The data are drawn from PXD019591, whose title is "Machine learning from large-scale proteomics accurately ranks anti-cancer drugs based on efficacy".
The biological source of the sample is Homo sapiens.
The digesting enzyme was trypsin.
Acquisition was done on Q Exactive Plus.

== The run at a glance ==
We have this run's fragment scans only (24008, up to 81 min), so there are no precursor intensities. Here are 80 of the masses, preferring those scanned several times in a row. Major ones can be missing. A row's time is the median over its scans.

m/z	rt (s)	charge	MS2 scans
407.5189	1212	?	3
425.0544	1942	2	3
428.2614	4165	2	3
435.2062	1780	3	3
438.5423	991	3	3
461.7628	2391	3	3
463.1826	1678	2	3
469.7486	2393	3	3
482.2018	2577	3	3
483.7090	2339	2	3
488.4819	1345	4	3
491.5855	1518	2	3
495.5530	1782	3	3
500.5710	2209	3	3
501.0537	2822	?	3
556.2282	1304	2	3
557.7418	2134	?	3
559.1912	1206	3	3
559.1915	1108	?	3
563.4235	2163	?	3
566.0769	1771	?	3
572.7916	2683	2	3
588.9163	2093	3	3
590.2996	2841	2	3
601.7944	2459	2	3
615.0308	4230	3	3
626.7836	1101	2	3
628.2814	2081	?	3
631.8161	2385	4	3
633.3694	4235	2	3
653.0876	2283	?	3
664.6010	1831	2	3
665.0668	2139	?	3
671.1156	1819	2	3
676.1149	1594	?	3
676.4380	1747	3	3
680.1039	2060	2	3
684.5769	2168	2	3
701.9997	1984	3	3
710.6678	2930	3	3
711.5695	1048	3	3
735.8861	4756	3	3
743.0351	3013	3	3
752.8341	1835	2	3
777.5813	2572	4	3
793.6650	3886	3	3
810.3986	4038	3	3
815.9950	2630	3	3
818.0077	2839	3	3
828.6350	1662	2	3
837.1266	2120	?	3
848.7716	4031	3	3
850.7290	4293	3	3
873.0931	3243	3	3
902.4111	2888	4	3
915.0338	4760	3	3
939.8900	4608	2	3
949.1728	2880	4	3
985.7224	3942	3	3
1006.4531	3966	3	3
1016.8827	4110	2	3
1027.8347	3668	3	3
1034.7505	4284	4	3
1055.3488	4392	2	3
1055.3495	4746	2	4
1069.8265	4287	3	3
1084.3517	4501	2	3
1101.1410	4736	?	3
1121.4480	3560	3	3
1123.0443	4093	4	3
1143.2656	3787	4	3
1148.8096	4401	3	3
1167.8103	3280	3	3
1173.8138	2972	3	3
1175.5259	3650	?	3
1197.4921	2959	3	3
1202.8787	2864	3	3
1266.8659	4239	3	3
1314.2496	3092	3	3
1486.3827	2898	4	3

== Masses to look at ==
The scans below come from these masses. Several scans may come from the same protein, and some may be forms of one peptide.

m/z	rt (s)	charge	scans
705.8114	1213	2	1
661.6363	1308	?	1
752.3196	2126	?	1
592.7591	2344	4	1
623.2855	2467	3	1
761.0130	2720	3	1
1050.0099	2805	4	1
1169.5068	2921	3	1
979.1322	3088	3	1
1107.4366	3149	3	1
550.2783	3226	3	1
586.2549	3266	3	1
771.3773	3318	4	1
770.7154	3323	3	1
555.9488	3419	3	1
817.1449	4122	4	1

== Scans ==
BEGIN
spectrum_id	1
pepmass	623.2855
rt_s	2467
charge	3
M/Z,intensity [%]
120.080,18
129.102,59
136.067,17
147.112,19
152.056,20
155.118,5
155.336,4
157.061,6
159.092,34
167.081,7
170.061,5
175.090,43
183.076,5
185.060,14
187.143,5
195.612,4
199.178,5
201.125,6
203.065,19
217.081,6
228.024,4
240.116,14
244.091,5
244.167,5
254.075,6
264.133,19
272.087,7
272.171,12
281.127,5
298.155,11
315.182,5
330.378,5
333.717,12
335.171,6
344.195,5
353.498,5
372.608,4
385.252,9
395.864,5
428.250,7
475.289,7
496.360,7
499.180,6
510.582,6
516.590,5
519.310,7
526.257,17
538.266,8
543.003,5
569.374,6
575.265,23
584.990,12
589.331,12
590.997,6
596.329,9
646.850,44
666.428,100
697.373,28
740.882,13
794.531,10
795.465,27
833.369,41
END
Fragment ions: 666.43: y(6) | 646.85: y(12)-H3PO4++ | 697.37: y(13)-H3PO4++ | 203.07: b(2) | 740.88: y(14)-H3PO4++ | 589.33: y(11)-H3PO4++ | 333.72: y(6)++ | 272.17: y(2) | 794.53: y(7) | 385.25: y(3) | 272.09: b(3)-H2O | 519.31: y(9)++ | 569.37: y(5)
Hits:
  DSSSTDS[Phospho]ANEKPALIPR, probability 0.98

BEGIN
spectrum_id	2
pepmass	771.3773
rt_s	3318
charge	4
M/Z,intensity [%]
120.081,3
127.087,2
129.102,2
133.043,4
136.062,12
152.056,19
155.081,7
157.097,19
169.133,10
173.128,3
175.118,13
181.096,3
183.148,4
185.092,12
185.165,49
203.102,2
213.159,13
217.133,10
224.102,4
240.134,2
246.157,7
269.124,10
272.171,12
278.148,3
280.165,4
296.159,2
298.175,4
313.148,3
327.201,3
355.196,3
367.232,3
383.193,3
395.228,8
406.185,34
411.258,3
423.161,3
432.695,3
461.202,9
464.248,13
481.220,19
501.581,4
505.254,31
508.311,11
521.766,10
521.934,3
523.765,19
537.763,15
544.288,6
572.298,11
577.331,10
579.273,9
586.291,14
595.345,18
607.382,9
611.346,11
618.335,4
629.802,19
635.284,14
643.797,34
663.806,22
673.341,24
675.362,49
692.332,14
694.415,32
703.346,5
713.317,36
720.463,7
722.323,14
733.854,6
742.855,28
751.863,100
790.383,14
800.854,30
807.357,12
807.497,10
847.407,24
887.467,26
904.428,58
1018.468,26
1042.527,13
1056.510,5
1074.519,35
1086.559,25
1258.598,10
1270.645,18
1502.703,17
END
Fragment ions: 904.43: y(9) | 675.36: y(6) | 643.80: y(13)++ | 406.19: y(3) | 505.25: y(4) | 1018.47: y(10) | 847.41: y(8) | 790.38: y(7) | 635.28: y(13)-NH3++ | 175.12: y(1) | 508.31: internal PPTVL | 269.12: internal PGN | 607.38: internal PPTVLV | 395.23: internal PPTV | 246.16: y(2) | 618.34: y(5) | 280.17: internal PTV-H2O | 133.04: imm. C(cam) | 298.18: internal PTV | 383.19: b(4) | 411.26: internal PTVL | 355.20: a(4) | 278.15: b(3)-H2O | 296.16: b(3)
Hits:
  PPTSM[Oxidation]SRSPPTVLVIC[Carbamidomethyl]GPGNNGGDGLVC[Carbamidomethyl]AR, probability 0.90

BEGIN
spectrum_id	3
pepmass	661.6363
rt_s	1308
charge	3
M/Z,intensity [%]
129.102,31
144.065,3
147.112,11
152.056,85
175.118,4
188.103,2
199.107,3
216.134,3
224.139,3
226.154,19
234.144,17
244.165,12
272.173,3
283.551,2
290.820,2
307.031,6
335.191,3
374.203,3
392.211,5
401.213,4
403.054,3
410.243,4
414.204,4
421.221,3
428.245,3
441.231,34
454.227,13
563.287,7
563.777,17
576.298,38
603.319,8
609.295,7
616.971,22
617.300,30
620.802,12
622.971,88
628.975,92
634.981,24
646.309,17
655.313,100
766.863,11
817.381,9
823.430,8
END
Fragment ions: 655.31: b(13)-H3PO4++ | 628.98: parent-H3PO4+++ | 576.30: y(6) | 441.23: b(7)++ | 129.10: y(1)-H2O | 234.14: y(2) | 620.80: b(12)++ | 147.11: y(1) | 392.21: y(4) | 335.19: y(3) | 216.13: y(2)-H2O | 374.20: y(4)-H2O
Hits:
  RVQRPEDASGGSS[Phospho]PSGTSK, probability 0.85

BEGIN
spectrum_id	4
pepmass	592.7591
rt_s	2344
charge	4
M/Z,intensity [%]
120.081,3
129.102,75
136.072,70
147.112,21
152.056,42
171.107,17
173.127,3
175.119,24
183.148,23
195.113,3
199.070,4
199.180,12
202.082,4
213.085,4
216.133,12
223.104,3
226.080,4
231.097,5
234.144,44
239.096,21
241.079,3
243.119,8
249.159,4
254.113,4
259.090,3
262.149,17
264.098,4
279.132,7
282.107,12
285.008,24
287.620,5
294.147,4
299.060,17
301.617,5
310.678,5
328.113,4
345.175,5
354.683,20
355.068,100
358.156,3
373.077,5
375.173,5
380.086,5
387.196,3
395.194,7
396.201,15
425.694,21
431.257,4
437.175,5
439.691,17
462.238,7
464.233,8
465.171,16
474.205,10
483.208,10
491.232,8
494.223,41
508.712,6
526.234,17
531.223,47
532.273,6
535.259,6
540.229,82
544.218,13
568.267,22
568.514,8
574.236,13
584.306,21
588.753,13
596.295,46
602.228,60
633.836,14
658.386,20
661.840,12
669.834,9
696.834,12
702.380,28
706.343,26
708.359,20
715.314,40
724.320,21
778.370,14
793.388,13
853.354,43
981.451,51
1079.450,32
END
Fragment ions: 540.23: b(9)-H3PO4++ | 129.10: y(1)-H2O | 602.23: b(5)-H3PO4 | 981.45: y(8) | 596.30: y(10)++ | 234.14: y(2) | 853.35: y(7) | 715.31: b(6)-H3PO4 | 1079.45: b(9)-H3PO4 | 568.27: parent-H3PO4++++ | 724.32: y(6) | 147.11: y(1) | 439.69: b(7)-H3PO4++ | 465.17: b(4)-H3PO4 | 778.37: y(13)++ | 588.75: b(10)-H3PO4++ | 696.83: y(12)++ | 216.13: y(2)-H2O | 483.21: b(8)-H3PO4++ | 491.23: y(8)++ | 464.23: y(4) | 568.51: parent-H3PO4++++ iso1 | 301.62: b(5)-H3PO4++ | 345.18: y(3)-H2O | 328.11: b(3)-H3PO4 | 199.07: b(2)-H3PO4 | 358.16: b(6)-H3PO4++
Hits:
  S[Phospho]EEHHLYSNPIKEEMTESK, probability 0.99

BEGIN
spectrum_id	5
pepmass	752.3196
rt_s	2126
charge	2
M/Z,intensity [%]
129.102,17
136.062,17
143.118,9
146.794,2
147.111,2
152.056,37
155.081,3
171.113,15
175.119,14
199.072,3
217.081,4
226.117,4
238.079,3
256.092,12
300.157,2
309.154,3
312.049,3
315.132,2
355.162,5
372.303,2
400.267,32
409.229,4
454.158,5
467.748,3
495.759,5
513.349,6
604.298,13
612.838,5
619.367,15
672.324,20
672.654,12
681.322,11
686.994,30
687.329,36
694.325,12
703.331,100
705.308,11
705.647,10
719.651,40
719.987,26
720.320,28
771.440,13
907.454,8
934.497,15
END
Fragment ions: 703.33: parent-H3PO4++ | 400.27: y(3) | 934.50: y(7) | 175.12: y(1) | 604.30: y(10)++ | 771.44: y(6) | 256.09: b(3)-H3PO4 | 513.35: y(4) | 467.75: y(7)++ | 199.07: b(2)-H3PO4
Hits:
  S[Phospho]EGSEYEEIPKR, probability 0.95

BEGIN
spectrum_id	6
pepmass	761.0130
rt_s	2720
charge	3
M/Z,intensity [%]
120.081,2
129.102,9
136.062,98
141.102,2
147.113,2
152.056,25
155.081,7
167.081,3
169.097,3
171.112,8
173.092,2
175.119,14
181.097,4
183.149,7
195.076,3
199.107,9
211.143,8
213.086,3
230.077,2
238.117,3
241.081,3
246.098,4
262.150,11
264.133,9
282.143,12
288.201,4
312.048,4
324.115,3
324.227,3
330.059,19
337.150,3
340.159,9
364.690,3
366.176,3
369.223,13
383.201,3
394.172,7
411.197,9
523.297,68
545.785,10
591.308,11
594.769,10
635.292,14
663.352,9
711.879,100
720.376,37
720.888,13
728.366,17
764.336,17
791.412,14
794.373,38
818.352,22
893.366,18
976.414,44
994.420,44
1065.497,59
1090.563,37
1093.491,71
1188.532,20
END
Fragment ions: 1093.49: b(8) | 523.30: y(5) | 1065.50: a(8) | 994.42: b(7) | 976.41: b(7)-H2O | 720.38: y(8)-H3PO4 | 1090.56: y(12)-H3PO4 | 818.35: y(8) | 1188.53: y(12) | 893.37: b(6) | 764.34: b(5) | 635.29: b(4) | 791.41: y(9)-H3PO4 | 175.12: y(1) | 369.22: y(3) | 262.15: y(5)++ | 594.77: y(12)++ | 545.79: y(12)-H3PO4++ | 199.11: internal PT | 663.35: y(7)-H3PO4 | 171.11: internal PT-CO | 155.08: internal PG | 181.10: internal PT-H2O | 173.09: internal TA
Hits:
  RYWEEETVPTTAGAS[Phospho]PGPPR, probability 0.99

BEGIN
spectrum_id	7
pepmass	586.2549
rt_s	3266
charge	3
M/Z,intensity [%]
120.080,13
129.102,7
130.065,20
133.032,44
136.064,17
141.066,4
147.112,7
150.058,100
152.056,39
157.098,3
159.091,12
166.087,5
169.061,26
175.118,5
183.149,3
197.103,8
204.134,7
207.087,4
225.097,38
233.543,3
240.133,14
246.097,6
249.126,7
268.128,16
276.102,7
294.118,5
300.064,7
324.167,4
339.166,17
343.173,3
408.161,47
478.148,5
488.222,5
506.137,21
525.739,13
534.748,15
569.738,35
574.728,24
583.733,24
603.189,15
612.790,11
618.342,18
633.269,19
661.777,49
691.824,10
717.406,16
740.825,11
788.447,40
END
Fragment ions: 150.06: y(1) | 661.78: b(12)++ | 408.16: b(4)-H3PO4 | 225.10: b(2) | 574.73: b(10)-H2O++ | 583.73: b(10)++ | 506.14: b(4) | 633.27: b(11)++ | 534.75: b(10)-H3PO4++ | 603.19: b(5) | 159.09: imm. W | 612.79: b(12)-H3PO4++ | 197.10: a(2) | 129.10: internal VG-CO | 249.13: y(2) | 294.12: b(3)-H3PO4 | 207.09: b(2)-H2O | 324.17: internal SHV | 157.10: internal VG | 343.17: internal VGW
Hits:
  HSS[Phospho]NPPLESHVGWVM, probability 0.80
  HS[Phospho]SNPPLESHVGWVM, probability 0.15

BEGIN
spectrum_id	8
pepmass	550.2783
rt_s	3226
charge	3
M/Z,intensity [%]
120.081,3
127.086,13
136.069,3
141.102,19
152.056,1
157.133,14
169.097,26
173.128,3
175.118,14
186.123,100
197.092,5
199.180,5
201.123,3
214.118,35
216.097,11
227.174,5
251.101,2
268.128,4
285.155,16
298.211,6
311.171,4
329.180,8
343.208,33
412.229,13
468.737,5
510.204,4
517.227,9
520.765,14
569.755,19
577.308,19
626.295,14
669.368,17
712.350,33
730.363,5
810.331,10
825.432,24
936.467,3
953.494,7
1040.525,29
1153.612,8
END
Fragment ions: 186.12: a(2) | 214.12: b(2) | 343.21: y(3) | 712.35: y(6)-H3PO4 | 1040.53: y(9)-H3PO4 | 169.10: internal PA | 825.43: y(7)-H3PO4 | 577.31: y(10)-H3PO4++ | 141.10: internal PA-CO | 569.76: y(9)++ | 669.37: y(12)-H3PO4++ | 285.16: b(3) | 626.30: y(10)++ | 175.12: y(1) | 520.77: y(9)-H3PO4++ | 412.23: y(4)-H3PO4 | 216.10: internal SQ | 810.33: y(6) | 1153.61: y(10)-H3PO4 | 329.18: internal LSQ | 953.49: y(8)-H3PO4 | 298.21: internal ALL | 197.09: b(2)-NH3 | 227.17: internal LL | 199.18: internal LL-CO | 510.20: y(4) | 311.17: internal LSQ-H2O | 268.13: b(3)-NH3 | 201.12: internal LS | 173.13: internal LS-CO
Hits:
  NVALLSQLYHS[Phospho]PAR, probability 0.99

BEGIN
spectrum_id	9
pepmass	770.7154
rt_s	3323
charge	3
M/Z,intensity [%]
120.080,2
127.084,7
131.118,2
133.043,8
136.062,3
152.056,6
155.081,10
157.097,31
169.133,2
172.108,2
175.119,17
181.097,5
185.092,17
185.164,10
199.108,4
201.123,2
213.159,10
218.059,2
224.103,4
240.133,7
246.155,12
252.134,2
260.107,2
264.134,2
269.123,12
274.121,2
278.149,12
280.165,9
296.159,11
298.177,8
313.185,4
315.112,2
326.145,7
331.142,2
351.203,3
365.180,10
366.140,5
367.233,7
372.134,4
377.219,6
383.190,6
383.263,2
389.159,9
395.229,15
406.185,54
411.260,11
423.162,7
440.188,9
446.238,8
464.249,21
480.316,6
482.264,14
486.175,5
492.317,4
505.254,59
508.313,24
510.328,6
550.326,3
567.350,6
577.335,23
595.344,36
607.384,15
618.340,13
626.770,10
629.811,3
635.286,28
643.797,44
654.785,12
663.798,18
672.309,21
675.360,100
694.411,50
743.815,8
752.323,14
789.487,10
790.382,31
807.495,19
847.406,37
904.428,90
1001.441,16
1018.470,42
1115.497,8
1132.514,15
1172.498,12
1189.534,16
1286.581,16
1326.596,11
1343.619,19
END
Relative to scan 2, the neutral mass is about 772.36 Da lighter. Shared peaks include that scan's y(4), y(5), y(6), y(7), y(8), y(9), y(10) and y(13)++.
Fragment ions: 675.36: y(6) | 904.43: y(9) | 505.25: y(4) | 406.19: y(3) | 694.41: b(7) | 643.80: y(13)++ | 1018.47: y(10) | 847.41: y(8) | 595.34: b(6) | 157.10: a(2) | 790.38: y(7) | 635.29: y(13)-NH3++ | 508.31: internal PPTVL | 577.34: b(6)-H2O | 464.25: b(5)-H2O | 672.31: y(14)++ | 807.50: b(8) | 1343.62: y(14) | 663.80: y(14)-NH3++ | 185.09: b(2) | 175.12: y(1) | 1286.58: y(13) | 1001.44: y(10)-NH3 | 1189.53: y(12) | 1132.51: y(11) | 395.23: internal PPTV | 607.38: internal PPTVLV | 482.26: b(5) | 752.32: y(15)++ | 618.34: y(5) | 269.12: internal PGN | 278.15: internal PPT-H2O | 1172.50: y(12)-NH3 | 246.16: y(2) | 411.26: internal PTVL | 296.16: internal PPT | 789.49: b(8)-H2O | 213.16: internal VL | 365.18: b(4)-H2O | 185.16: internal VL-CO | 155.08: internal GP | 280.17: internal PTV-H2O | 389.16: y(3)-NH3 | 440.19: internal PGNNG | 133.04: imm. C(cam) | 743.82: y(15)-NH3++ | 1115.50: y(11)-NH3 | 298.18: internal PTV | 326.15: internal GPGN | 383.19: b(4) | 510.33: internal PTVLV | 567.35: a(6) | 181.10: internal PT-H2O | 372.13: internal C[Carbamidomethyl]GPG | 199.11: internal PT | 274.12: internal IC[Carbamidomethyl] | 218.06: internal C[Carbamidomethyl]G | 315.11: internal C[Carbamidomethyl]GP | 331.14: internal IC[Carbamidomethyl]G | 264.13: b(3)-H2O | 260.11: internal VC[Carbamidomethyl] | 201.12: internal TV
Hits:
  SPPTVLVIC[Carbamidomethyl]GPGNNGGDGLVC[Carbamidomethyl]AR, probability 0.99

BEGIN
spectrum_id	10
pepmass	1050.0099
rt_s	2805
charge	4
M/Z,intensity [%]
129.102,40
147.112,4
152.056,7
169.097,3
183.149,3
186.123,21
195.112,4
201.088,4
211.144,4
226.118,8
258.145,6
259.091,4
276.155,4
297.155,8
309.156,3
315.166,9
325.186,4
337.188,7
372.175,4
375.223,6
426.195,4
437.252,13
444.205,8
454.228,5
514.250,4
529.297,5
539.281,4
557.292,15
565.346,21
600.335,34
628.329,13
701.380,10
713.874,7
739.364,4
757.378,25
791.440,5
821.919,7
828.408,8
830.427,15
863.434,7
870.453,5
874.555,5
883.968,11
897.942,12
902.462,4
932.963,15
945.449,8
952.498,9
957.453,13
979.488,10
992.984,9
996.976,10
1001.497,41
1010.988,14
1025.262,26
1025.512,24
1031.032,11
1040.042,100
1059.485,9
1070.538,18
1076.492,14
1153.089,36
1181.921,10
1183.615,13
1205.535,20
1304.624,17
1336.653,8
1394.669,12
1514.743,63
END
Fragment ions: 1514.74: y(13) | 186.12: y(3)++ | 297.16: b(3) | 226.12: b(2)
Hits:
  QPAPFSDEIEVDFSKPYVRVTM[Oxidation]EEASRGTPC[Carbamidomethyl]ERPVR isolated at M+1, probability 0.35

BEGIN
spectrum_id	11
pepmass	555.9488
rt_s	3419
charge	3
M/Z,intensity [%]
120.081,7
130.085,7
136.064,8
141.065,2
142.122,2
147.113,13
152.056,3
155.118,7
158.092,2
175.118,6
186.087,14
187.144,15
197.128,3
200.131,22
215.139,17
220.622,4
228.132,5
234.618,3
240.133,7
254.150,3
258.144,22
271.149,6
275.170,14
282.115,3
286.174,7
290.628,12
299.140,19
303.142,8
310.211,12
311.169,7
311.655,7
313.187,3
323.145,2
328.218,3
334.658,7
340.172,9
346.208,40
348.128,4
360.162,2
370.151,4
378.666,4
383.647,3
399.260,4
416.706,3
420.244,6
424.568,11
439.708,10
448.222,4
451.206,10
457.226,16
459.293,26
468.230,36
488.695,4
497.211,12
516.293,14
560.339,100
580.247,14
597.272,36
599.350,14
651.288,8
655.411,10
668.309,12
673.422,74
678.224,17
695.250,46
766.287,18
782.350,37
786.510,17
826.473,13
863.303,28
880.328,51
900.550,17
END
Fragment ions: nothing assigned
Hits: no reliable match

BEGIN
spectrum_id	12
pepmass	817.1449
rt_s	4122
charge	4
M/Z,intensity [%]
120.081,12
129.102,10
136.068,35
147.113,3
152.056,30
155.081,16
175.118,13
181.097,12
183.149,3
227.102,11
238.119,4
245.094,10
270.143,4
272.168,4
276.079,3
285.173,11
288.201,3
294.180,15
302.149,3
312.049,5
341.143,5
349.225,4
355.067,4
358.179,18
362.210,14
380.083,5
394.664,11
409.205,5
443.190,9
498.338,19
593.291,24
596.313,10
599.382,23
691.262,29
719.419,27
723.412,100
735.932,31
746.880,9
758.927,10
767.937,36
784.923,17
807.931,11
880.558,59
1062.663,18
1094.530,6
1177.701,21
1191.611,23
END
Fragment ions: 723.41: y(7) | 691.26: b(6) | 593.29: b(6)-H3PO4 | 1191.61: y(12) | 294.18: internal PPV | 362.21: y(7)++ | 175.12: y(1) | 120.08: imm. F | 285.17: y(5)++ | 596.31: y(12)++ | 746.88: y(15)++ | 380.08: b(3)-H2O | 341.14: internal PEN | 302.15: internal PGF
Hits:
  S[Phospho]ETPPVPPPPPYLASYPGFPENGAPGPPISR, probability 0.30
  SET[Phospho]PPVPPPPPYLASYPGFPENGAPGPPISR, probability 0.30

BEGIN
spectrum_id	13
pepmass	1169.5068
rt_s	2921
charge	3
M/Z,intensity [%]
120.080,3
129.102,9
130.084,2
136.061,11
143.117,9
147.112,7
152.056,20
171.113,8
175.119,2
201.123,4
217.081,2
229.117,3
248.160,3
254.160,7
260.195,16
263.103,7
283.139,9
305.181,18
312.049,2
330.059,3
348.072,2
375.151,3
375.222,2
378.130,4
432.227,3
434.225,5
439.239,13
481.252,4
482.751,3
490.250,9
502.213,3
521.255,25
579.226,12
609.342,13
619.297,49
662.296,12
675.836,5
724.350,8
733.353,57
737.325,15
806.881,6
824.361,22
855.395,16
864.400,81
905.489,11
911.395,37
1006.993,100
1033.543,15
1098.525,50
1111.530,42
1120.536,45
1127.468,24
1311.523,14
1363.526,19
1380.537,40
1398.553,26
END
Fragment ions: 911.40: y(9) | 1398.55: y(14)-H3PO4 | 521.26: y(5) | 1127.47: y(11) | 824.36: y(8) | 305.18: y(3) | 737.33: y(7) | 1033.54: b(11) | 1311.52: y(13)-H3PO4 | 439.24: internal PGQR | 609.34: b(6) | 905.49: b(9) | 129.10: y(1)-H2O | 143.12: a(2) | 283.14: internal PGQ | 171.11: b(2) | 147.11: y(1) | 434.23: y(4) | 378.13: internal DFD | 120.08: imm. F | 248.16: y(2) | 375.15: internal TGTD | 130.08: y(1)-NH3
Hits:
  VAPGQRPAQGATGTDLDFDLSS[Phospho]DSESSSESEGTK, probability 0.65
  VAPGQRPAQGATGTDLDFDLS[Phospho]SDSESSSESEGTK, probability 0.20

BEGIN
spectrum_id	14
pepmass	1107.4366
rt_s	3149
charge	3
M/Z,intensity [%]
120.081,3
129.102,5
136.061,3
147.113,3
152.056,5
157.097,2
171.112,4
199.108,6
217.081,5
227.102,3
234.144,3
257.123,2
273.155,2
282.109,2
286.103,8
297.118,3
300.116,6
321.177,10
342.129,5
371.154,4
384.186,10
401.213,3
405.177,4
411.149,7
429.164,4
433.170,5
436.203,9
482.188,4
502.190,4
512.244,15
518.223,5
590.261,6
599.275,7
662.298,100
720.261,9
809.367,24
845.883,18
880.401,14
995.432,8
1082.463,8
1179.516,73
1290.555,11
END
Fragment ions: 662.30: y(6) | 1179.52: y(11) | 809.37: y(7) | 845.88: y(16)++ | 512.24: internal PTGQQ | 880.40: y(8) | 1290.56: y(12)-NH3 | 384.19: internal PTGQ | 321.18: y(3) | 436.20: y(4) | 1082.46: y(10) | 286.10: b(3)-H2O | 995.43: y(9) | 590.26: y(11)++ | 300.12: internal PSD | 199.11: internal PT | 129.10: y(1)-H2O | 518.22: internal PSDAF | 433.17: b(4)-H2O | 342.13: internal PED | 217.08: b(2) | 371.15: internal PSDA | 429.16: internal PEDS | 171.11: internal PT-CO | 234.14: y(2) | 227.10: internal PE | 147.11: y(1) | 120.08: imm. F | 282.11: internal PSD-H2O | 257.12: internal QQ
Hits:
  TDSFSSMTSDSDTTS[Phospho]PTGQQPSDAFPEDSSK, probability 0.20
  TDS[Phospho]FSSMTSDSDTTSPTGQQPSDAFPEDSSK, probability 0.20
  TDSFSS[Phospho]MTSDSDTTSPTGQQPSDAFPEDSSK, probability 0.10
  TDSFSSMTS[Phospho]DSDTTSPTGQQPSDAFPEDSSK, probability 0.10

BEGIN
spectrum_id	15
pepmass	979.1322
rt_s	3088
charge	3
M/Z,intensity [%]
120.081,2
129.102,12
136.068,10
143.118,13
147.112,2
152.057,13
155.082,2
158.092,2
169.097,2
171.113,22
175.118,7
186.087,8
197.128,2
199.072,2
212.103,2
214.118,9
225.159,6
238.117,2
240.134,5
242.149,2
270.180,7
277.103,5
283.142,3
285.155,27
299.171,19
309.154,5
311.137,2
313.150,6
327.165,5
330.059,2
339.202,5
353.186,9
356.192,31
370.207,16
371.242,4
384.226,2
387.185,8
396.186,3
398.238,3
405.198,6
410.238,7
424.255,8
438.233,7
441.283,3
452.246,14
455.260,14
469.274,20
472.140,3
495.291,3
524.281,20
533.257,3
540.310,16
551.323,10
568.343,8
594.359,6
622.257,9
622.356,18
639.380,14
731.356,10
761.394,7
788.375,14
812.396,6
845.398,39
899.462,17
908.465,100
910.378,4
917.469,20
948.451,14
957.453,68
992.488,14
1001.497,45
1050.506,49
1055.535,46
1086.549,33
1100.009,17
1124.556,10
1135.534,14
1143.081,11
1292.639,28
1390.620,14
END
Fragment ions: 957.45: y(19)-H3PO4++ | 1055.54: y(10) | 845.40: y(8) | 356.19: internal AVNA | 1292.64: y(13)-H3PO4 | 285.16: internal AVN | 171.11: b(2) | 299.17: internal NAL | 622.36: b(7)-NH3 | 1100.01: y(22)-H3PO4++ | 370.21: internal NALA | 455.26: b(5) | 1390.62: y(13) | 639.38: b(7) | 788.38: y(7) | 1135.53: y(23)-H3PO4++ | 143.12: a(2) | 129.10: y(1)-H2O | 1124.56: y(11)-H3PO4 | 551.32: b(6)-NH3 | 731.36: y(6) | 214.12: internal VN | 622.26: internal PGTAS[Phospho]K | 568.34: b(6) | 186.09: internal NA | 387.19: y(3)-H2O | 438.23: b(5)-NH3 | 270.18: b(3) | 313.15: internal GGPT | 405.20: y(3) | 309.15: internal PTQ-H2O | 327.17: internal PTQ | 533.26: y(4) | 398.24: internal VNAL | 384.23: b(4) | 147.11: y(1) | 155.08: internal PG | 158.09: internal NA-CO | 212.10: internal GGP | 169.10: internal PA
Hits:
  VAVNALAVGEPGTAS[Phospho]KPAS[Phospho]PIGGPTQEEK, probability 0.65
  VAVNALAVGEPGT[Phospho]ASKPAS[Phospho]PIGGPTQEEK, probability 0.30

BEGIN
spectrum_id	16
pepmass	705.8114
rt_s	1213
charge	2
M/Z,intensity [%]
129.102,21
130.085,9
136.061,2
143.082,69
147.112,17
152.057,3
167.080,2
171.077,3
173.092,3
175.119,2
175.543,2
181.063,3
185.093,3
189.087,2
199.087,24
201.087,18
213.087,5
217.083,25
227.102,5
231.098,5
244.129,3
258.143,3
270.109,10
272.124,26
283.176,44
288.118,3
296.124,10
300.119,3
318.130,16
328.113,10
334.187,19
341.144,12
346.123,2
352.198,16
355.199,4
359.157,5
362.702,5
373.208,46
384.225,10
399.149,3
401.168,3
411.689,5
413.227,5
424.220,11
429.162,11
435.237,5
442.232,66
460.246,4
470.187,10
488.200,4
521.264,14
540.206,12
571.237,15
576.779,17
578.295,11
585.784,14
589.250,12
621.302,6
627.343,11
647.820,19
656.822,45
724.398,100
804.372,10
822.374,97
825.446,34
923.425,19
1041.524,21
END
Fragment ions: 724.40: y(7)-H3PO4 | 822.37: y(7) | 143.08: b(2) | 442.23: y(4)-H3PO4 | 373.21: y(3) | 656.82: parent-H3PO4++ | 283.18: internal PGK | 825.45: y(8)-H3PO4 | 272.12: b(3) | 217.08: internal ES | 1041.52: y(10)-H3PO4 | 129.10: y(1)-H2O | 923.43: y(8) | 201.09: internal AE | 147.11: y(1) | 318.13: internal SET | 571.24: b(6)-H2O | 521.26: y(10)-H3PO4++ | 585.78: y(11)-H3PO4++ | 341.14: b(4)-H2O | 589.25: b(6) | 540.21: y(4) | 627.34: y(6)-H3PO4 | 470.19: b(5)-H2O | 804.37: y(7)-H2O | 328.11: internal ESE-H2O | 270.11: internal AES-H2O | 384.23: internal TPGK | 130.09: y(1)-NH3 | 621.30: y(12)-H3PO4++ | 413.23: y(8)-H3PO4++ | 231.10: internal ET | 227.10: internal PE | 411.69: y(7)++ | 213.09: internal ET-H2O | 359.16: b(4) | 362.70: y(7)-H3PO4++ | 488.20: b(5) | 355.20: y(3)-H2O | 288.12: internal AES | 244.13: a(3) | 173.09: internal AE-CO | 300.12: internal SET-H2O | 258.14: y(2)-H2O | 346.12: internal ESE | 189.09: internal ES-CO
Hits:
  AAESETPGKS[Phospho]PEK, probability 0.99

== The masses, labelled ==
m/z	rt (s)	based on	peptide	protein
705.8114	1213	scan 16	AAESETPGKS[Phospho]PEK	RSL1D1
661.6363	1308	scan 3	RVQRPEDASGGSS[Phospho]PSGTSK	EVL
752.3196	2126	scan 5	S[Phospho]EGSEYEEIPKR	PRRC2A (or a close relative)
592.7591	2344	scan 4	S[Phospho]EEHHLYSNPIKEEMTESK	U2SURP
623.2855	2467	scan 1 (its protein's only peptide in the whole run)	DSSSTDS[Phospho]ANEKPALIPR	SPATS2L (rests on one peptide)
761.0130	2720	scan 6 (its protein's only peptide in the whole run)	RYWEEETVPTTAGAS[Phospho]PGPPR	WDR46 (rests on one peptide)
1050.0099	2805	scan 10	QPAPFSDEIEVDFSKPYVRVTM[Oxidation]EEASRGTPC[Carbamidomethyl]ERPVR isolated at M+1 (only a guess)	PCYT1A, if the peptide is right
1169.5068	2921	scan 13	VAPGQRPAQGATGTDLDFDLSS[Phospho]DSESSSESEGTK (site uncertain)	CTDP1
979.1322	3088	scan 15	VAVNALAVGEPGTAS[Phospho]KPAS[Phospho]PIGGPTQEEK (site uncertain)	EP400
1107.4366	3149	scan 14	TDSFSSMTSDSDTTS[Phospho]PTGQQPSDAFPEDSSK (only a guess)	ARHGAP25, if the peptide is right
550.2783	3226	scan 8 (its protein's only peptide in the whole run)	NVALLSQLYHS[Phospho]PAR	ELAVL1 (rests on one peptide)
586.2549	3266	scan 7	HSS[Phospho]NPPLESHVGWVM (site uncertain)	LARP1
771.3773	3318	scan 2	PPTSM[Oxidation]SRSPPTVLVIC[Carbamidomethyl]GPGNNGGDGLVC[Carbamidomethyl]AR	NAXE
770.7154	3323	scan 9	SPPTVLVIC[Carbamidomethyl]GPGNNGGDGLVC[Carbamidomethyl]AR	NAXE
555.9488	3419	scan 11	unassigned	-
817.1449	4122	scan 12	S[Phospho]ETPPVPPPPPYLASYPGFPENGAPGPPISR (only a guess)	PRRC2A, if the peptide is right

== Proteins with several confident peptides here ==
- Scans 2 and 9: 2 peptides of NAD(P)H-hydrate epimerase (NAXE, Q8NCW5). These scans cover residues 100-129 of its 288 residues.